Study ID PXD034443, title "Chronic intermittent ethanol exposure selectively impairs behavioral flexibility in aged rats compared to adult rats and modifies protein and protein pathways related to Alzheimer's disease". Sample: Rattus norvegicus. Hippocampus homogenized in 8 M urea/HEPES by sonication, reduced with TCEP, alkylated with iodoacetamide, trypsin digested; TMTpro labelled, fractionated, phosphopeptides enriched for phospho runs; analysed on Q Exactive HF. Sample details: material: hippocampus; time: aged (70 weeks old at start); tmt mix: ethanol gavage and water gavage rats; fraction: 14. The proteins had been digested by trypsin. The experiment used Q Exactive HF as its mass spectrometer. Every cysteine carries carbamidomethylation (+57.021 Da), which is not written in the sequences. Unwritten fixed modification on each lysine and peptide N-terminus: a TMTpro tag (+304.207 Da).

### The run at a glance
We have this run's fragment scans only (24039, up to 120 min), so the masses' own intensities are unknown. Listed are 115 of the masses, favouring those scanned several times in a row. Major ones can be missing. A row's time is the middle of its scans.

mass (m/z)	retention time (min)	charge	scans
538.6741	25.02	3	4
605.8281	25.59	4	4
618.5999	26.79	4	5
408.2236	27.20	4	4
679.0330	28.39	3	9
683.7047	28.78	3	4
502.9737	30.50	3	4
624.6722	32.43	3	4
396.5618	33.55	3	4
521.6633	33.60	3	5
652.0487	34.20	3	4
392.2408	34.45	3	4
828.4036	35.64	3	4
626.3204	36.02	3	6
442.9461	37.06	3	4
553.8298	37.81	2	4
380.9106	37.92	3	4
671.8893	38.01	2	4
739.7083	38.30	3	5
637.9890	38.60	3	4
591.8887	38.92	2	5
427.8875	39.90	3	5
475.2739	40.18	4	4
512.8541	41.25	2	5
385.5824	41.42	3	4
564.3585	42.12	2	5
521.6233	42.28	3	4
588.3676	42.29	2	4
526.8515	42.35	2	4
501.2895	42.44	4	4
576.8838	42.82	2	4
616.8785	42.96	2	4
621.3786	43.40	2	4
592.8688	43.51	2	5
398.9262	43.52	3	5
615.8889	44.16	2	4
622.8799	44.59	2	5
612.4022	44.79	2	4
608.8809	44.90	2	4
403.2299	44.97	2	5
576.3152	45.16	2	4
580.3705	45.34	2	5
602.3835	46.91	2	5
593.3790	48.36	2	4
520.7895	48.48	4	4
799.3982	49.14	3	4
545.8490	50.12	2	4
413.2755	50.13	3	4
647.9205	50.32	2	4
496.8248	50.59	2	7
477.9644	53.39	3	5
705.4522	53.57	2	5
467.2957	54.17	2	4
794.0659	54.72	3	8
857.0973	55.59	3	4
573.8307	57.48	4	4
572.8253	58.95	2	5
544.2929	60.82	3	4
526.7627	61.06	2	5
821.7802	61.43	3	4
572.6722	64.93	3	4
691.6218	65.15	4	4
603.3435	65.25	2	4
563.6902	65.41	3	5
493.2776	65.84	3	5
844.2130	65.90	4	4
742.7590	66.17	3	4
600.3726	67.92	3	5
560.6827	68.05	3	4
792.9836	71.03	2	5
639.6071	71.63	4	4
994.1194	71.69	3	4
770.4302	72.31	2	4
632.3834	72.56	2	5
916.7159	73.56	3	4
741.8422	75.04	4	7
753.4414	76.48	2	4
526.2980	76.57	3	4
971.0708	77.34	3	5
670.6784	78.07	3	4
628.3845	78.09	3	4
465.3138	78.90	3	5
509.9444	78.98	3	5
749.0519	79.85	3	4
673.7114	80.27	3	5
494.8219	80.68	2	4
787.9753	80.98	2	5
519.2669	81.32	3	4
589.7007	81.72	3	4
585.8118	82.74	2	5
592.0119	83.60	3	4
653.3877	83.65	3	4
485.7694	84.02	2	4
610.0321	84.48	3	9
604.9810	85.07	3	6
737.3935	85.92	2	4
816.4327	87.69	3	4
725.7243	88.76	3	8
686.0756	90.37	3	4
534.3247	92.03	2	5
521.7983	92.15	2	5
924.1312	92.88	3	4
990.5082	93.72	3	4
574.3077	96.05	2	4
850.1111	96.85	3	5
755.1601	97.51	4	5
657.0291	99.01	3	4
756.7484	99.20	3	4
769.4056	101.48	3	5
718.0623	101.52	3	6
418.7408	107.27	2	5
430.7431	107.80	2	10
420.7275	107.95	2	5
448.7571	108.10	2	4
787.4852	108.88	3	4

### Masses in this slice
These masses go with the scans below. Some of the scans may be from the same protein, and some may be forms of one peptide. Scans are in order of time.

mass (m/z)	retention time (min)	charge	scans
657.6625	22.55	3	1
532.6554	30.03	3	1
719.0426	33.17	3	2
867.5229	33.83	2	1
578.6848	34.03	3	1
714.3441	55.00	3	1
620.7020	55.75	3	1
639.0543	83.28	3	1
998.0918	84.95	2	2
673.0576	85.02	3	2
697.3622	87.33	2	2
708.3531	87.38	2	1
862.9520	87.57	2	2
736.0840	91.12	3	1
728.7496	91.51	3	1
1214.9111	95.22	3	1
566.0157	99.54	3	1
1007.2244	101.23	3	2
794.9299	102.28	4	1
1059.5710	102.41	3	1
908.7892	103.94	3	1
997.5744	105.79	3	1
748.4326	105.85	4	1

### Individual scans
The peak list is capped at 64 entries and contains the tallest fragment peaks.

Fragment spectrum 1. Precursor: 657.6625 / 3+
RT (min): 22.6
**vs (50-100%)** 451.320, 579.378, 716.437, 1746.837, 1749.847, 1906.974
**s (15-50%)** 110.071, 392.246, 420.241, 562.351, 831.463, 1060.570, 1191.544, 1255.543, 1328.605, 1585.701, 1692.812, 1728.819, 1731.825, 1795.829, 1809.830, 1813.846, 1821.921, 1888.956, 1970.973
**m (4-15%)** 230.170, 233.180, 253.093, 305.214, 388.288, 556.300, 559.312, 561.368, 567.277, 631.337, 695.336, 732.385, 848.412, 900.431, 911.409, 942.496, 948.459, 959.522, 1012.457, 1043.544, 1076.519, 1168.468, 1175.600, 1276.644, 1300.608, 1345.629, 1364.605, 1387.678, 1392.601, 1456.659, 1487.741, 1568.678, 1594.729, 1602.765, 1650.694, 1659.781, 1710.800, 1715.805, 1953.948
Rank 1: DM(+15.99)QTDTQDHQK (0.99)
Peak assignments: {"y1": 451.32, "y2": 579.38, "y3": 716.44, "y4": 831.46, "y5": 959.52, "y6": 1060.57, "y7": 1175.60, "y8": 1276.64, "b1": 420.24, "b2": 567.28, "b3": 695.34, "b5": 911.41, "b6": 1012.46, "b8": 1255.54, "b9": 1392.60, "y2-H2O": 561.37, "y2-NH3": 562.35, "y5-NH3": 942.50, "y6-NH3": 1043.54, "y9-NH3": 1387.68, "y10-CH4SO": 1487.74, "b3-CH4SO": 631.34, "b4-CH4SO": 732.39, "b6-CH4SO": 948.46, "b7-CH4SO": 1076.52, "b8-CH4SO": 1191.54, "b9-CH4SO": 1328.61, "b10-CH4SO": 1456.66, "a1": 392.25, "a9": 1364.61, "precursor": 1970.97, "imm(H)": 110.07, "whole tag": 305.21}

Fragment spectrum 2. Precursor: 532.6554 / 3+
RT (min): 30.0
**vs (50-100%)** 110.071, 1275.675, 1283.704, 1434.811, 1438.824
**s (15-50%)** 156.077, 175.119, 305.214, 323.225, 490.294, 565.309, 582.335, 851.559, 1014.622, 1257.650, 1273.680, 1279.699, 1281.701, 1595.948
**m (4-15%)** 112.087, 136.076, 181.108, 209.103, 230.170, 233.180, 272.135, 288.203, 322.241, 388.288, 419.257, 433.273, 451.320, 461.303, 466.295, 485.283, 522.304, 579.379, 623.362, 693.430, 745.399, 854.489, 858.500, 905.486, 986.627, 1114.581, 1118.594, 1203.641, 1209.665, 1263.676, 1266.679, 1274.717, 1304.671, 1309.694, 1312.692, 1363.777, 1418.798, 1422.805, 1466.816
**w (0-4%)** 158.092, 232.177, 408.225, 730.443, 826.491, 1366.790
Rank 1: NKYPPVNR (0.90)
Peak assignments: {"y1": 175.12, "y4": 485.28, "y5": 582.34, "y6": 745.40, "b1": 419.26, "b2": 851.56, "b3": 1014.62, "y1-NH3": 158.09, "y2-NH3": 272.14, "y5-NH3": 565.31, "a3": 986.63, "precursor": 1595.95, "imm(R-NH3)": 112.09, "imm(Y)": 136.08, "whole tag": 305.21}

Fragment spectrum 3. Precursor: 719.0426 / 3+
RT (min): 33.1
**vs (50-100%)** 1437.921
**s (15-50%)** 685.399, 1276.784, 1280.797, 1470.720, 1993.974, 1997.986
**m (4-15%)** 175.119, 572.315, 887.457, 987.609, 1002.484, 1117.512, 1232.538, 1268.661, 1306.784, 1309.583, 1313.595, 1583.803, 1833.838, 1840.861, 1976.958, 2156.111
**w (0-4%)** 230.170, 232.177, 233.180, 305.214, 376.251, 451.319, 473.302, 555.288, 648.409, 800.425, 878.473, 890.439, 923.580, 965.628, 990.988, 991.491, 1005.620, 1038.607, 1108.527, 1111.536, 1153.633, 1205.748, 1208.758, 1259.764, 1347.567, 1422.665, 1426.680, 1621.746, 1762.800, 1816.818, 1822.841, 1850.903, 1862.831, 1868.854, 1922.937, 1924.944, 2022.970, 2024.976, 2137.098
Rank 1: AKDDDDSDIPTAQR (0.99)
Peak assignments: {"y1": 175.12, "y5": 572.32, "y6": 685.40, "y7": 800.43, "y8": 887.46, "y9": 1002.48, "y10": 1117.51, "y11": 1232.54, "y12": 1347.57, "y13++": 890.44, "b1": 376.25, "b3": 923.58, "b4": 1038.61, "b5": 1153.63, "b6": 1268.66, "b8": 1470.72, "b9": 1583.80, "y5-NH3": 555.29, "whole tag": 305.21}

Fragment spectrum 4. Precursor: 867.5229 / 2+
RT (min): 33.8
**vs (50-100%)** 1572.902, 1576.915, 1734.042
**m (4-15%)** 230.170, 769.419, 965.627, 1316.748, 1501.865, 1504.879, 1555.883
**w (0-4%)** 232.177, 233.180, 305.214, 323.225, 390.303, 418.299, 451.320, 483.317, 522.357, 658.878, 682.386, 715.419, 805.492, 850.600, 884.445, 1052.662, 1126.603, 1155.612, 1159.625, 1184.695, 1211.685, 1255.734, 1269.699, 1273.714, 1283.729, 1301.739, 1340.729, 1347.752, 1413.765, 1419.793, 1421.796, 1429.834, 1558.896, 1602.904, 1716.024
Rank 1: IKDSCAK (0.90)
Peak assignments: {"y1": 451.32, "y2": 522.36, "y3": 682.39, "y4": 769.42, "y5": 884.45, "y6": 1316.75, "y6++": 658.88, "b1": 418.30, "b2": 850.60, "b3": 965.63, "b4": 1052.66, "b6": 1283.73, "a1": 390.30, "a6": 1255.73, "precursor": 1734.04, "whole tag": 305.21}

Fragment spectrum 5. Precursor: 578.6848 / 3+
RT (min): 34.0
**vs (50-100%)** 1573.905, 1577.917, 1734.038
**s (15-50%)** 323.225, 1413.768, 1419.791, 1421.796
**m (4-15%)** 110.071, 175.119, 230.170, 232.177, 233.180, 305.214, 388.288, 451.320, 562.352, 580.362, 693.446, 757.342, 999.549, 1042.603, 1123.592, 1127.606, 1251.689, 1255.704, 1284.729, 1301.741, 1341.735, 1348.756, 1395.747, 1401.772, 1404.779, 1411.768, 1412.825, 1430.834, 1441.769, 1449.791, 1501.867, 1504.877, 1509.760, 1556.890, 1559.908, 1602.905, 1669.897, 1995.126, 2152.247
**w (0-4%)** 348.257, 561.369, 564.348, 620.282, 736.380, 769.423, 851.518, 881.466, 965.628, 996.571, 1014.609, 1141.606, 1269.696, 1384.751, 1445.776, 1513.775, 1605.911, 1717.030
Same neutral mass as scan 4, at another charge and at about the same time. Shared peaks include that scan's b3, y1 and y4.
Rank 1: IKDSCAK (0.75); alternatively something else (0.25)
Peak assignments: {"y1": 451.32, "y4": 769.42, "b3": 965.63, "precursor": 1734.04, "whole tag": 305.21}

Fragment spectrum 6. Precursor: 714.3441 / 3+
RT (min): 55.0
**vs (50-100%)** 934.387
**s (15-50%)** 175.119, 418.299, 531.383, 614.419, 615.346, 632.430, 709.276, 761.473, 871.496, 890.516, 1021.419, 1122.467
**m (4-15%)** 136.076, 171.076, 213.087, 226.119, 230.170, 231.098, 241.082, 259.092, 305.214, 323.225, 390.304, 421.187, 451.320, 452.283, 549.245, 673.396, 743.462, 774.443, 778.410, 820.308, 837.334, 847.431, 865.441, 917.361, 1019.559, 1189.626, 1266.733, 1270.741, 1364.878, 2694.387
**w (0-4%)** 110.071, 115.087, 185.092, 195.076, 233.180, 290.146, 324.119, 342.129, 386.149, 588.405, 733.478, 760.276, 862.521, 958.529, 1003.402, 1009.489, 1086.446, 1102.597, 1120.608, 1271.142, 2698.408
Rank 1: ILTEEETSPQCQMDR (0.99)
Peak assignments: {"y1": 175.12, "y2": 290.15, "y3": 421.19, "y4": 549.25, "y5": 709.28, "y6": 837.33, "y7": 934.39, "y8": 1021.42, "y9": 1122.47, "b1": 418.30, "b2": 531.38, "b3": 632.43, "b4": 761.47, "b5": 890.52, "b6": 1019.56, "b7": 1120.61, "y6-NH3": 820.31, "y7-NH3": 917.36, "y8-H2O": 1003.40, "b3-H2O": 614.42, "b4-H2O": 743.46, "b7-H2O": 1102.60, "b8-H2O": 1189.63, "a1": 390.30, "a4": 733.48, "a5": 862.52, "internal-SP": 185.09, "internal-TE-H2O": 213.09, "internal-PQ": 226.12, "internal-TE": 231.10, "internal-EE-H2O": 241.08, "internal-EE": 259.09, "internal-PQC": 386.15, "internal-PQCQMD": 760.28, "whole tag": 305.21}

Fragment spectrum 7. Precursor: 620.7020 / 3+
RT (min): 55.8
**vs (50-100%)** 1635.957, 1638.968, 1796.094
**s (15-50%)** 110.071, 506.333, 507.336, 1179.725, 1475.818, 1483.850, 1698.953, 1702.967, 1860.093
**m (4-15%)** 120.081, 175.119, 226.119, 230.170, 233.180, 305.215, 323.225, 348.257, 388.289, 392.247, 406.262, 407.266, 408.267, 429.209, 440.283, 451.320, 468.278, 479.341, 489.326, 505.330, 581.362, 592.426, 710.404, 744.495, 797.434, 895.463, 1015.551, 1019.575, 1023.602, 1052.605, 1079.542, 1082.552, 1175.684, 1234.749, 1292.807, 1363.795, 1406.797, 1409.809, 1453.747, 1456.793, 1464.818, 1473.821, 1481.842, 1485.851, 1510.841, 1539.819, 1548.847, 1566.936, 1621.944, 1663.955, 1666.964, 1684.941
Rank 1: YLESVRPLM(+15.99)K (0.90)
Peak assignments: {"y1": 451.32, "b1": 468.28, "b2": 581.36, "b3": 710.40, "b4": 797.43, "b6": 1052.61, "y4-CH4SO": 744.50, "a1": 440.28, "precursor": 1860.09, "whole tag": 305.22}

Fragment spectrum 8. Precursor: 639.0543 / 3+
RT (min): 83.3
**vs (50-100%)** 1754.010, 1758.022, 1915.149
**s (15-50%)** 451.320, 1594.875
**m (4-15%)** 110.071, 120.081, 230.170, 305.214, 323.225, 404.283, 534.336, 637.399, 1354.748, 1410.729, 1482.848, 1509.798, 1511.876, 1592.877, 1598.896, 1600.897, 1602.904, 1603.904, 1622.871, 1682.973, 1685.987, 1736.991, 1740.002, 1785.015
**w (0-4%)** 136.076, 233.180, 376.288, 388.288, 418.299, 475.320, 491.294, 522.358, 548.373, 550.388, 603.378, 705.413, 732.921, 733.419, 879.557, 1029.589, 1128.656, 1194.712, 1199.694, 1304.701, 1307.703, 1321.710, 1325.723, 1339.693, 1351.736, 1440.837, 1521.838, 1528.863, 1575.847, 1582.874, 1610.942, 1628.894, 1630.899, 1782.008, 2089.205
Rank 1: VAQLAVINSLEK with a sodium ion in place of a proton (+21.982 Da) (unlocalised) (0.40); alternatively something else (0.60)
Peak assignments: {"y1": 451.32, "y6": 1029.59, "y7": 1128.66, "y8": 1199.69, "y10": 1440.84, "y11": 1511.88, "b1": 404.28, "b2": 475.32, "b3": 603.38, "a1": 376.29, "precursor": 1915.15, "whole tag": 305.21}

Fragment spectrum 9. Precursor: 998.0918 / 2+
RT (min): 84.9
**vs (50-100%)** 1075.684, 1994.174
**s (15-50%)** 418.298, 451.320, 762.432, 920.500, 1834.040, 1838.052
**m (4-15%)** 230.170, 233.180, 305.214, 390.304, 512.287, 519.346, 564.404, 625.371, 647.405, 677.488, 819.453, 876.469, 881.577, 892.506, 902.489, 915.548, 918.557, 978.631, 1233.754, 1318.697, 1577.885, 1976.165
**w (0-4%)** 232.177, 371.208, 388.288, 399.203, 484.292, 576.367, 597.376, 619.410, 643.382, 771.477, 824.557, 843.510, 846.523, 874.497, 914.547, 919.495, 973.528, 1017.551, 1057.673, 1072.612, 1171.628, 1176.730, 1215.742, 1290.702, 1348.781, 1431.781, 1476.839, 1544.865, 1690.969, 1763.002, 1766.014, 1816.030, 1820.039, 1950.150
Rank 1: LTGADGTPPGFLLK (0.99)
Peak assignments: {"y1": 451.32, "y2": 564.40, "y3": 677.49, "y4": 824.56, "y5": 881.58, "y6": 978.63, "y7": 1075.68, "y8": 1176.73, "y9": 1233.75, "y10": 1348.78, "y12": 1476.84, "y13": 1577.89, "b1": 418.30, "b2": 519.35, "b3": 576.37, "b4": 647.41, "b5": 762.43, "b6": 819.45, "b7": 920.50, "b8": 1017.55, "b10": 1171.63, "b11": 1318.70, "b12": 1431.78, "b13": 1544.87, "y9-H2O": 1215.74, "b7-H2O": 902.49, "a1": 390.30, "a4": 619.41, "a7": 892.51, "a11": 1290.70, "internal-PPGF": 399.20, "internal-PPGFL": 512.29, "internal-PPGFLL": 625.37, "whole tag": 305.21}

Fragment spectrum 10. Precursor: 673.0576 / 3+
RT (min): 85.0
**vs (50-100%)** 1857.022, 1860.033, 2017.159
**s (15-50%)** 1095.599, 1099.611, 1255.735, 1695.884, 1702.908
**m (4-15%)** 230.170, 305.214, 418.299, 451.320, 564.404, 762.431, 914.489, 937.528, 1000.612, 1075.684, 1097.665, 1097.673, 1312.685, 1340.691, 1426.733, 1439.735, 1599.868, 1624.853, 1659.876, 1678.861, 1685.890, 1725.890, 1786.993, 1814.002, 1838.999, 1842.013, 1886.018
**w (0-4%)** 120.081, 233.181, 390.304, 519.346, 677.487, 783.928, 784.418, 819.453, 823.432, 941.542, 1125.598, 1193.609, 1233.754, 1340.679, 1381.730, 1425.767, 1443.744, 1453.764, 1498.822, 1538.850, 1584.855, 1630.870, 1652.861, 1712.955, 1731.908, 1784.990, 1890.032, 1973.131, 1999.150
Rank 1: no confident match

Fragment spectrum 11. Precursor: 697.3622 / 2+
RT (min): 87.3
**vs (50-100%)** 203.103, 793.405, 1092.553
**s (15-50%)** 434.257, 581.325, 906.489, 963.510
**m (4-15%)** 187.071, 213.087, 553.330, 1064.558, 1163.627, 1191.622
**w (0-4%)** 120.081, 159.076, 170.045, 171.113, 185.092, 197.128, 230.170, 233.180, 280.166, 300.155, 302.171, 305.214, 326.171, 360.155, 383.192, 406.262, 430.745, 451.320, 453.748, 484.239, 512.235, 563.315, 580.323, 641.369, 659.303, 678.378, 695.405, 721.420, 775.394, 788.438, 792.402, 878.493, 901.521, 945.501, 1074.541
Rank 1: EFPDLGEVPS (0.99)
Peak assignments: {"y2": 203.10, "y3": 302.17, "b1": 434.26, "b2": 581.33, "b3": 678.38, "b4": 793.41, "b5": 906.49, "b6": 963.51, "b7": 1092.55, "b8": 1191.62, "y2-H2O": 185.09, "b2-H2O": 563.32, "b4-H2O": 775.39, "b6-H2O": 945.50, "b7-H2O": 1074.54, "a1": 406.26, "a2": 553.33, "a5": 878.49, "a7": 1064.56, "a8": 1163.63, "internal-GE-CO": 159.08, "internal-LG": 171.11, "internal-GE": 187.07, "internal-VP": 197.13, "internal-PD": 213.09, "internal-LGE": 300.16, "internal-PDL": 326.17, "internal-FPD": 360.16, "internal-PDLG": 383.19, "internal-PDLGE": 512.24, "imm(F)": 120.08, "whole tag": 305.21}

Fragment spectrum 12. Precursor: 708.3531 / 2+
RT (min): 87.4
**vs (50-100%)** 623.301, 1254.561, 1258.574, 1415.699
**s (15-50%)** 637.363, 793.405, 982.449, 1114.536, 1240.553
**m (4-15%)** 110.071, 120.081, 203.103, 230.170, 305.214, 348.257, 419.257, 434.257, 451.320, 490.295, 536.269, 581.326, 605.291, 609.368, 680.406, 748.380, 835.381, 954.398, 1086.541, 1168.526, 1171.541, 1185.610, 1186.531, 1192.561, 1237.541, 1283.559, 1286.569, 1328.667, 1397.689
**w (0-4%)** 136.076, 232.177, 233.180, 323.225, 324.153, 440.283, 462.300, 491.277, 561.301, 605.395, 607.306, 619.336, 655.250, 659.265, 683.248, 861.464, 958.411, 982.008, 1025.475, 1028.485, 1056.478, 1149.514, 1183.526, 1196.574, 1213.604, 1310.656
Relative to scan 11, the neutral mass is about 21.98 Da heavier. The peaks in common include that scan's b1, b2, b4 and y2. Moved by the same mass: scan 11's b7 to 1114.54, b8 to 1213.60.
Rank 1: EFPDLGEVPS plus a sodium ion in place of a proton (+21.982 Da), site not determined (0.90)
Peak assignments: {"y2": 203.10, "y6": 623.30, "y8": 835.38, "y9": 982.45, "b1": 434.26, "b2": 581.33, "b4": 793.41, "b7": 1114.54, "b8": 1213.60, "b9": 1310.66, "y6-H2O": 605.29, "a7": 1086.54, "a8": 1185.61, "precursor": 1415.70, "imm(F)": 120.08, "whole tag": 305.21}

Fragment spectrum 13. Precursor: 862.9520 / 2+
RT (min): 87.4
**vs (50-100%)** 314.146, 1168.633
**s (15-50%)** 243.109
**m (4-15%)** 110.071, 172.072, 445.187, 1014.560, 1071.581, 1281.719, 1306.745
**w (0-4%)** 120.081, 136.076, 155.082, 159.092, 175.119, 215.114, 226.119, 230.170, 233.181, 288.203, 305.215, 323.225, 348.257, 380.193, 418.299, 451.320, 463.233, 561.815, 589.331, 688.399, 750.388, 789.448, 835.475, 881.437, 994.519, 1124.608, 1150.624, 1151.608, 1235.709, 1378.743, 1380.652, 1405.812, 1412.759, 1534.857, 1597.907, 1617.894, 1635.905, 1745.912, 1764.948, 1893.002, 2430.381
Rank 1: unidentified

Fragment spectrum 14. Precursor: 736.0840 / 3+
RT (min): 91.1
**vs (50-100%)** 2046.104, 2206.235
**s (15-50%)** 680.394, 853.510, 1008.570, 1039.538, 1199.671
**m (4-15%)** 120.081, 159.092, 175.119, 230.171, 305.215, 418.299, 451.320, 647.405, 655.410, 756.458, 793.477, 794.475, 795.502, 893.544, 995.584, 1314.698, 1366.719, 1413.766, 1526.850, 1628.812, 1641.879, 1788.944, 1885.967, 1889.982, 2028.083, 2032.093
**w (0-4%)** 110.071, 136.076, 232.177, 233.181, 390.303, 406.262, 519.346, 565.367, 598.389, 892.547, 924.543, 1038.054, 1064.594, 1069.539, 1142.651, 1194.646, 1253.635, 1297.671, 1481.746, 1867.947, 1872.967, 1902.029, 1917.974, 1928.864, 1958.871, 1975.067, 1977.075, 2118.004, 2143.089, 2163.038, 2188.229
Rank 1: LFDLVDGFAESTKR (0.99)
Peak assignments: {"y1": 175.12, "y4": 795.50, "y5": 924.54, "y6": 995.58, "y7": 1142.65, "y8": 1199.67, "y9": 1314.70, "y10": 1413.77, "y11": 1526.85, "y12": 1641.88, "y13": 1788.94, "b1": 418.30, "b2": 565.37, "b3": 680.39, "b4": 793.48, "b5": 892.55, "b7": 1064.59, "y9-NH3": 1297.67, "a1": 390.30, "precursor": 2206.24, "imm(F)": 120.08, "whole tag": 305.22}
Looks chimeric with: TIQFVDWCPTGFK/3 at m/z 736.40, with y1 451.32, b2 519.35, y2 598.39, b3 647.41, y3 655.41, y4 756.46, b4 794.48, y5 853.51, b5 893.54, b6 1008.57, b7 1194.65

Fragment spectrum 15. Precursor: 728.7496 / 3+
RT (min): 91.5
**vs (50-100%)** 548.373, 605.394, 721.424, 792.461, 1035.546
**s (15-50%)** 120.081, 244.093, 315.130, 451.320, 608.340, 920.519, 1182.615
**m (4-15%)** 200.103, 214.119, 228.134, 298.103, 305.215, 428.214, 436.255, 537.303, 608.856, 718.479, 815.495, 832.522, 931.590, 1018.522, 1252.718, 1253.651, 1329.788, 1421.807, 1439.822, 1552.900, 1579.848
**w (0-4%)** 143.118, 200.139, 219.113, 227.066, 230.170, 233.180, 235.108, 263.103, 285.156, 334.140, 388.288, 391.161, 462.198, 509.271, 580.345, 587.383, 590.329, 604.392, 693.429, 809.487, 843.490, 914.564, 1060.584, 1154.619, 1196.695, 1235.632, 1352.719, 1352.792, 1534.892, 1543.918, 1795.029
Rank 1: MTALAQDFAVNLGPK (0.99)
Peak assignments: {"y1": 451.32, "y2": 548.37, "y3": 605.39, "y4": 718.48, "y5": 832.52, "y6": 931.59, "b1": 436.26, "b2": 537.30, "b3": 608.34, "b4": 721.42, "b5": 792.46, "b6": 920.52, "b7": 1035.55, "b8": 1182.62, "b9": 1253.65, "b10": 1352.72, "b12": 1579.85, "y3-H2O": 587.38, "y5-NH3": 815.50, "y6-NH3": 914.56, "b3-H2O": 590.33, "b7-NH3": 1018.52, "b9-H2O": 1235.63, "a3": 580.35, "a4": 693.43, "a8": 1154.62, "internal-AQ": 200.10, "internal-NL-CO": 200.14, "internal-VN": 214.12, "internal-FA": 219.11, "internal-NL": 228.13, "internal-DF-CO": 235.11, "internal-QD": 244.09, "internal-DF": 263.10, "internal-AVN": 285.16, "internal-AQD": 315.13, "internal-DFA": 334.14, "internal-QDF": 391.16, "internal-LAQD": 428.21, "internal-AQDF": 462.20, "imm(F)": 120.08, "whole tag": 305.22}

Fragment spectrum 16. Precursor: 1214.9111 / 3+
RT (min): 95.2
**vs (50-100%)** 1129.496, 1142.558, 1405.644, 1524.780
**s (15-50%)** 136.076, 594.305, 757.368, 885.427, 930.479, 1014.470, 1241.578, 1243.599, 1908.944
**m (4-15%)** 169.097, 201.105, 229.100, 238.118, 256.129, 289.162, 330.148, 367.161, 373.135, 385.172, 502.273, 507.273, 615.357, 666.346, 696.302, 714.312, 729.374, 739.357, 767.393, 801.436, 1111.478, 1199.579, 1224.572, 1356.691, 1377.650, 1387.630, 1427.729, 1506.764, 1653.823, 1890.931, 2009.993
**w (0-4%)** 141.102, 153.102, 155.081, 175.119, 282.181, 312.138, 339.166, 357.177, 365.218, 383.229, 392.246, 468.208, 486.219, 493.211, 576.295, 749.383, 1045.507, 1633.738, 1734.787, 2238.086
Rank 1: SDSYQEDIYPMTPGTEPALTPDEWLGGVNR (0.99)
Peak assignments: {"y1": 175.12, "y2": 289.16, "y5": 502.27, "y6": 615.36, "y7": 801.44, "y8": 930.48, "y9": 1045.51, "y10": 1142.56, "y11": 1243.60, "y12": 1356.69, "y13": 1427.73, "y14": 1524.78, "y15": 1653.82, "y18": 1908.94, "y19": 2009.99, "y21": 2238.09, "b1": 392.25, "b2": 507.27, "b3": 594.31, "b4": 757.37, "b5": 885.43, "b6": 1014.47, "b7": 1129.50, "b9": 1405.64, "b11": 1633.74, "b12": 1734.79, "y14-H2O": 1506.76, "y18-H2O": 1890.93, "b3-H2O": 576.30, "b4-H2O": 739.36, "b7-H2O": 1111.48, "b8-H2O": 1224.57, "b9-H2O": 1387.63, "a4": 729.37, "a9": 1377.65, "internal-PA-CO": 141.10, "internal-PG": 155.08, "internal-PA": 169.10, "internal-PM-CO": 201.11, "internal-PM": 229.10, "internal-TPG-H2O": 238.12, "internal-TPG": 256.13, "internal-PAL": 282.18, "internal-PMT-H2O": 312.14, "internal-PMT": 330.15, "internal-TPGT": 357.18, "internal-QED": 373.14, "internal-PALT": 383.23, "internal-PGTE": 385.17, "internal-QEDI": 486.22, "internal-YPMT": 493.21, "imm(Y)": 136.08}

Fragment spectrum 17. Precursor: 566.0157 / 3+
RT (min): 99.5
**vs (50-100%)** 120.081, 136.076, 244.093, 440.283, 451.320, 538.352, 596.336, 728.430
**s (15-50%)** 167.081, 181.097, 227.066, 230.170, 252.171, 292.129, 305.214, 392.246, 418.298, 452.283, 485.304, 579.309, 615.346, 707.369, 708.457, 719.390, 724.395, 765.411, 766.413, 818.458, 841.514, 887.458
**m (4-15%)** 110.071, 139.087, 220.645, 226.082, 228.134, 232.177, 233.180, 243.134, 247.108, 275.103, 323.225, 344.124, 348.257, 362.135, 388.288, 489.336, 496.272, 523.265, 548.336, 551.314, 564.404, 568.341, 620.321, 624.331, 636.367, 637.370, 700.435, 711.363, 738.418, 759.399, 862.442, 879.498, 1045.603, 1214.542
Rank 1: FYLLFGISK (0.99)
Peak assignments: {"y1": 451.32, "y2": 538.35, "y4": 708.46, "b1": 452.28, "b2": 615.35, "b3": 728.43, "b4": 841.51, "b6": 1045.60, "a3": 700.44, "imm(F)": 120.08, "imm(Y)": 136.08, "whole tag": 305.21}

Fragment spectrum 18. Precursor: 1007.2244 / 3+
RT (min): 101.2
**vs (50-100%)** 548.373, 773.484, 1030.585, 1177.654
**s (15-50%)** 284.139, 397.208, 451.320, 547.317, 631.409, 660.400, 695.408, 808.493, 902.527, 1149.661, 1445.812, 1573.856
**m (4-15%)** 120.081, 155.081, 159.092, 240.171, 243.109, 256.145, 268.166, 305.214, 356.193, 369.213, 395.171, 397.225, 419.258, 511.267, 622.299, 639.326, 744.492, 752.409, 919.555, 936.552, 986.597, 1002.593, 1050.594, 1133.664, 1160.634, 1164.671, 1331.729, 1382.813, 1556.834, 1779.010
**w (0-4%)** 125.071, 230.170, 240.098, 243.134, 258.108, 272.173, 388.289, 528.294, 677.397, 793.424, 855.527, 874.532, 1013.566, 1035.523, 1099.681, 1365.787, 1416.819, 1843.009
Rank 1: NQLLEQFPGIEPWLNQIM(+15.99)PK (0.99)
Peak assignments: {"y1": 451.32, "y2": 548.37, "y3": 695.41, "y4": 808.49, "y5": 936.55, "y6": 1050.59, "y13": 1843.01, "b1": 419.26, "b2": 547.32, "b3": 660.40, "b4": 773.48, "b5": 902.53, "b6": 1030.59, "b7": 1177.65, "b9": 1331.73, "b11": 1573.86, "y3-CH4SO": 631.41, "y3-H2O": 677.40, "y4-CH4SO": 744.49, "y6-CH4SO": 986.60, "y7-CH4SO": 1099.68, "y9-CH4SO": 1382.81, "y13-CH4SO": 1779.01, "b6-NH3": 1013.57, "b7-NH3": 1160.63, "b11-NH3": 1556.83, "a5": 874.53, "a6": 1002.59, "a7": 1149.66, "internal-PG": 155.08, "internal-EQ-H2O": 240.10, "internal-NQ": 243.11, "internal-LE": 243.13, "internal-PW-CO": 256.15, "internal-EQ": 258.11, "internal-PGI": 268.17, "internal-PW": 284.14, "internal-LNQ": 356.19, "internal-PGIE": 397.21, "internal-PWL": 397.23, "internal-PWLN": 511.27, "internal-PWLNQ": 639.33, "internal-PWLNQI": 752.41, "imm(F)": 120.08, "imm(W)": 159.09, "whole tag": 305.21}

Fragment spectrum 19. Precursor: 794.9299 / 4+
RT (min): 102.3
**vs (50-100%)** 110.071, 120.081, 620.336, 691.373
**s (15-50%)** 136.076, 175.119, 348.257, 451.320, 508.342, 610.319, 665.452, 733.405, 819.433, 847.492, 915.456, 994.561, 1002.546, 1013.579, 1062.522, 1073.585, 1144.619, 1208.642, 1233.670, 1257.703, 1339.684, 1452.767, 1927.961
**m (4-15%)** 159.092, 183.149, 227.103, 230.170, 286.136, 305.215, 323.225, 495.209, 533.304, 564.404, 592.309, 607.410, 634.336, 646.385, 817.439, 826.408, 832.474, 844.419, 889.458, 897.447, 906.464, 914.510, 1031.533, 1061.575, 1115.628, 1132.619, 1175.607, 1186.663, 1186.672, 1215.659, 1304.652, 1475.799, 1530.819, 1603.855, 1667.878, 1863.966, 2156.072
Rank 1: FDHPFIFMIVESETQSPLFVGK (0.90)
Peak assignments: {"y1": 451.32, "y2": 508.34, "y3": 607.41, "b6": 1061.58, "b7": 1208.64, "b8": 1339.68, "b9": 1452.77, "imm(H)": 110.07, "imm(F)": 120.08, "whole tag": 305.22}

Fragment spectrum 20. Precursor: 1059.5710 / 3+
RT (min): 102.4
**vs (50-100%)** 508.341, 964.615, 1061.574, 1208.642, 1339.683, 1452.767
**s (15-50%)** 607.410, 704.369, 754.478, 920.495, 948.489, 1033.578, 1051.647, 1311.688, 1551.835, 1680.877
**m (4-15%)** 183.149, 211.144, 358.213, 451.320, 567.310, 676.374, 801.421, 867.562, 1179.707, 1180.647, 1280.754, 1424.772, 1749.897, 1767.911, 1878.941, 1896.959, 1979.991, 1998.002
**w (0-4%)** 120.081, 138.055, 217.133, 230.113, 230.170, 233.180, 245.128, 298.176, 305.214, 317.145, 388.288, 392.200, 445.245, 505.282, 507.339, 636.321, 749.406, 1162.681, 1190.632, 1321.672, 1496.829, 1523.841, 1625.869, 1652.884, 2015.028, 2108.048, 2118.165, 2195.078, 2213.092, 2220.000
Same neutral mass as scan 19, in a different charge state and at about the same time. The peaks in common include scan 19's b6, b7, b8, b9, y1, y2 and y3.
Rank 1: FDHPFIFMIVESETQSPLFVGK (0.99)
Peak assignments: {"y1": 451.32, "y2": 508.34, "y3": 607.41, "y4": 754.48, "y5": 867.56, "y6": 964.62, "y7": 1051.65, "y8": 1179.71, "y9": 1280.75, "y11": 1496.83, "y12": 1625.87, "b2": 567.31, "b3": 704.37, "b4": 801.42, "b5": 948.49, "b6": 1061.57, "b7": 1208.64, "b8": 1339.68, "b9": 1452.77, "b10": 1551.84, "b11": 1680.88, "b12": 1767.91, "b13": 1896.96, "b14": 1998.00, "b16": 2213.09, "y8-NH3": 1162.68, "b7-H2O": 1190.63, "b8-H2O": 1321.67, "b12-H2O": 1749.90, "b13-H2O": 1878.94, "b14-H2O": 1979.99, "b15-H2O": 2108.05, "b16-H2O": 2195.08, "a3": 676.37, "a5": 920.50, "a6": 1033.58, "a7": 1180.65, "a8": 1311.69, "a9": 1424.77, "a10": 1523.84, "a11": 1652.88, "internal-PL-CO": 183.15, "internal-PL": 211.14, "internal-PF-CO": 217.13, "internal-TQ": 230.11, "internal-PF": 245.13, "internal-SPL": 298.18, "internal-TQS": 317.15, "internal-PFI": 358.21, "internal-IFM": 392.20, "internal-SPLF": 445.25, "internal-PFIF": 505.28, "internal-PFIFM": 636.32, "internal-PFIFMI": 749.41, "imm(F)": 120.08, "whole tag": 305.21}

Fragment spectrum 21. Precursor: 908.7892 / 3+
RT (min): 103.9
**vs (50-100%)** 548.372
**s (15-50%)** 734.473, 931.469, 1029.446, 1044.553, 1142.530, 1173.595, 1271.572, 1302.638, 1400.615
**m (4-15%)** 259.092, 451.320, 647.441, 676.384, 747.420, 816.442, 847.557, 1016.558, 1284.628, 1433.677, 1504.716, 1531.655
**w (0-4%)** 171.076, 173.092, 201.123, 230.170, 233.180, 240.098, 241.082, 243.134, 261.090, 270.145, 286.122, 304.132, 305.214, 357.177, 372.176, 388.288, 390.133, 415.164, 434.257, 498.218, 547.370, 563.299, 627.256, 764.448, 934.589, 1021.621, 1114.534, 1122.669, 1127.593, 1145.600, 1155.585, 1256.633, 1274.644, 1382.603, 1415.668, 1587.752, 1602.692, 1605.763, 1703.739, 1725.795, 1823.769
Rank 1: EELAS(+79.97)DLEEMATSSISVPK (0.99)
Peak assignments: {"y1": 451.32, "y2": 548.37, "y3": 647.44, "y4": 734.47, "y5": 847.56, "y6": 934.59, "y7": 1021.62, "y8": 1122.67, "b1": 434.26, "b2": 563.30, "b3": 676.38, "b4": 747.42, "b6": 1029.45, "b7": 1142.53, "b8": 1271.57, "b9": 1400.62, "b10": 1531.66, "b11": 1602.69, "b12": 1703.74, "b5-H3PO4": 816.44, "b6-H3PO4": 931.47, "b7-H3PO4": 1044.55, "b8-H3PO4": 1173.60, "b9-H3PO4": 1302.64, "b9-H2O": 1382.60, "b10-H3PO4": 1433.68, "b11-H3PO4": 1504.72, "b12-H3PO4": 1605.76, "a7": 1114.53, "internal-AT": 173.09, "internal-SI": 201.12, "internal-EE-H2O": 241.08, "internal-EL": 243.13, "internal-EE": 259.09, "internal-EM": 261.09, "internal-MAT-H2O": 286.12, "internal-MAT": 304.13, "internal-LEE": 372.18, "internal-EEM": 390.13, "whole tag": 305.21}

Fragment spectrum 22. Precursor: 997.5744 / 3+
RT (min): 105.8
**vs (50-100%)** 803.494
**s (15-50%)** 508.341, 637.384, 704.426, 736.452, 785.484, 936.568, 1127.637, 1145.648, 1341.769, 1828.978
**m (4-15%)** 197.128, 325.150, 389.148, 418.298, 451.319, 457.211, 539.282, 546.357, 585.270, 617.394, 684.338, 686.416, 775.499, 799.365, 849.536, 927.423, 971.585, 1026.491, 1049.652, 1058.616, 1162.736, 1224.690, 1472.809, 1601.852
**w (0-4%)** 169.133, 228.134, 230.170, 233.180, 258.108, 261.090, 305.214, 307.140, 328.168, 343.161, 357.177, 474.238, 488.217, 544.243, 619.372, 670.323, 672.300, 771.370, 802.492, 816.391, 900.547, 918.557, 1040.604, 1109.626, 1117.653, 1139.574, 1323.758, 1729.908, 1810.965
Rank 1: IQASVPASSPVMEQVLLSLVEGK (0.99)
Peak assignments: {"y1": 451.32, "y2": 508.34, "y3": 637.38, "y4": 736.45, "y5": 849.54, "y6": 936.57, "y7": 1049.65, "y8": 1162.74, "b1": 418.30, "b2": 546.36, "b3": 617.39, "b4": 704.43, "b5": 803.49, "b6": 900.55, "b7": 971.59, "b8": 1058.62, "b9": 1145.65, "b11": 1341.77, "b12": 1472.81, "b13": 1601.85, "b14": 1729.91, "b15": 1828.98, "y3-H2O": 619.37, "y6-H2O": 918.56, "b4-H2O": 686.42, "b5-H2O": 785.48, "b8-H2O": 1040.60, "b9-H2O": 1127.64, "b10-H2O": 1224.69, "b11-H2O": 1323.76, "b15-H2O": 1810.97, "a5": 775.50, "a9": 1117.65, "internal-VP-CO": 169.13, "internal-VP": 197.13, "internal-QV": 228.13, "internal-EQ": 258.11, "internal-ME": 261.09, "internal-PVM": 328.17, "internal-PASS": 343.16, "internal-EQV": 357.18, "internal-MEQ": 389.15, "internal-PVME": 457.21, "internal-VMEQ": 488.22, "internal-PASSPV": 539.28, "internal-PVMEQ": 585.27, "internal-PVMEQV": 684.34, "whole tag": 305.21}

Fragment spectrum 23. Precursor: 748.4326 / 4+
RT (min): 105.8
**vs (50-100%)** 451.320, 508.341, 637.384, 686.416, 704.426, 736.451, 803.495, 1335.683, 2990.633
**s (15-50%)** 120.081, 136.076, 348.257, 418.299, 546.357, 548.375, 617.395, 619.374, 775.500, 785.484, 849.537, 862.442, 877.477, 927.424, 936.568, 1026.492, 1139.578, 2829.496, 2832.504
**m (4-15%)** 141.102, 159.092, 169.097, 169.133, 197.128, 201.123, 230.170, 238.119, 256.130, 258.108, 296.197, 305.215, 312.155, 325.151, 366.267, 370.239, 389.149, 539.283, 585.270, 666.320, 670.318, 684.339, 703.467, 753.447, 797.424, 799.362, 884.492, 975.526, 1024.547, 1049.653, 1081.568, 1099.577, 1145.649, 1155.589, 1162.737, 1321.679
The same neutral mass as scan 22, at another charge and at about the same time. The peaks in common include that scan's y1, y2, y3, y4, y5, y6, y7 and y8.
Rank 1: IQASVPASSPVMEQVLLSLVEGK (0.99)
Peak assignments: {"y1": 451.32, "y2": 508.34, "y3": 637.38, "y4": 736.45, "y5": 849.54, "y6": 936.57, "y7": 1049.65, "y8": 1162.74, "b1": 418.30, "b2": 546.36, "b3": 617.40, "b4": 704.43, "b5": 803.50, "b9": 1145.65, "y3-H2O": 619.37, "b4-H2O": 686.42, "b5-H2O": 785.48, "a5": 775.50, "internal-PA-CO": 141.10, "internal-PA": 169.10, "internal-VP-CO": 169.13, "internal-VP": 197.13, "internal-LS": 201.12, "internal-PAS-H2O": 238.12, "internal-PAS": 256.13, "internal-EQ": 258.11, "internal-MEQ": 389.15, "internal-PASSPV": 539.28, "internal-PVMEQ": 585.27, "internal-PVMEQV": 684.34, "whole tag": 305.22}

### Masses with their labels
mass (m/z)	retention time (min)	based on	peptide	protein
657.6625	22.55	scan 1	DM(+15.99)QTDTQDHQK	Nckipsd
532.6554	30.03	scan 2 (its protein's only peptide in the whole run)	NKYPPVNR	Zbtb8os (rests on one peptide)
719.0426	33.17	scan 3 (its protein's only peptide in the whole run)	AKDDDDSDIPTAQR	Spag9 (rests on one peptide)
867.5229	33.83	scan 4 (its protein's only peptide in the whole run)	IKDSCAK	Snx5 (rests on one peptide)
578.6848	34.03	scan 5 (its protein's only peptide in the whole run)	IKDSCAK (uncertain)	Snx5, if the peptide is right (rests on one peptide)
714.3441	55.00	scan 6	ILTEEETSPQCQMDR	Nckipsd
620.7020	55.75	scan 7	YLESVRPLM(+15.99)K	Cpt1a
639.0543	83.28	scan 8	VAQLAVINSLEK plus a sodium ion in place of a proton (+21.982 Da), site not determined (only a guess)	Nf1, if the peptide is right
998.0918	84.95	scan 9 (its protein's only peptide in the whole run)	LTGADGTPPGFLLK	Slc25a11 (rests on one peptide)
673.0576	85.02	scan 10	not assigned	-
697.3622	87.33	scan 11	EFPDLGEVPS	Nckipsd
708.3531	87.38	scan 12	EFPDLGEVPS and a sodium ion in place of a proton (+21.982 Da), position not fixed by the fragments	Nckipsd
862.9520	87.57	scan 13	not assigned	-
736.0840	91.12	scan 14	LFDLVDGFAESTKR	Nf1
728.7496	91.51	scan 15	MTALAQDFAVNLGPK	Cpt1a
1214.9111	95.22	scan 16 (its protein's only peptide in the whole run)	SDSYQEDIYPMTPGTEPALTPDEWLGGVNR	Coro2b (rests on one peptide)
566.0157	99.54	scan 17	FYLLFGISK	Nf1
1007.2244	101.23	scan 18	NQLLEQFPGIEPWLNQIM(+15.99)PK	Mcts1
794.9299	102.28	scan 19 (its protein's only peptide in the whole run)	FDHPFIFMIVESETQSPLFVGK	Serpina1 (rests on one peptide)
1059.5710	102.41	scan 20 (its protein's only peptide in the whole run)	FDHPFIFMIVESETQSPLFVGK	Serpina1 (rests on one peptide)
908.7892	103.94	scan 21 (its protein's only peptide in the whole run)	EELAS(+79.97)DLEEMATSSISVPK	Nop56 (rests on one peptide)
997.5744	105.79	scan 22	IQASVPASSPVMEQVLLSLVEGK	Nckipsd
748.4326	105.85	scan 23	IQASVPASSPVMEQVLLSLVEGK	Nckipsd

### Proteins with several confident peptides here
- Scans 1, 6, 11, 12, 22 and 23: 4 peptides of NCK interacting protein with SH3 domain (Nckipsd, D3ZWX4). These scans cover residues 391-413, 539-549, 739-753 and 762-771 of its 771 residues.
- Scans 7 and 15: 2 peptides of Carnitine O-palmitoyltransferase 1, liver isoform (Cpt1a, P32198). These scans cover residues 186-195 and 202-216 of its 773 residues.
- Scans 14 and 17: 2 peptides of Neurofibromin (Nf1, P97526). These scans cover residues 249-262 and 2142-2150 of its 2820 residues. Scan 8 may belong here too.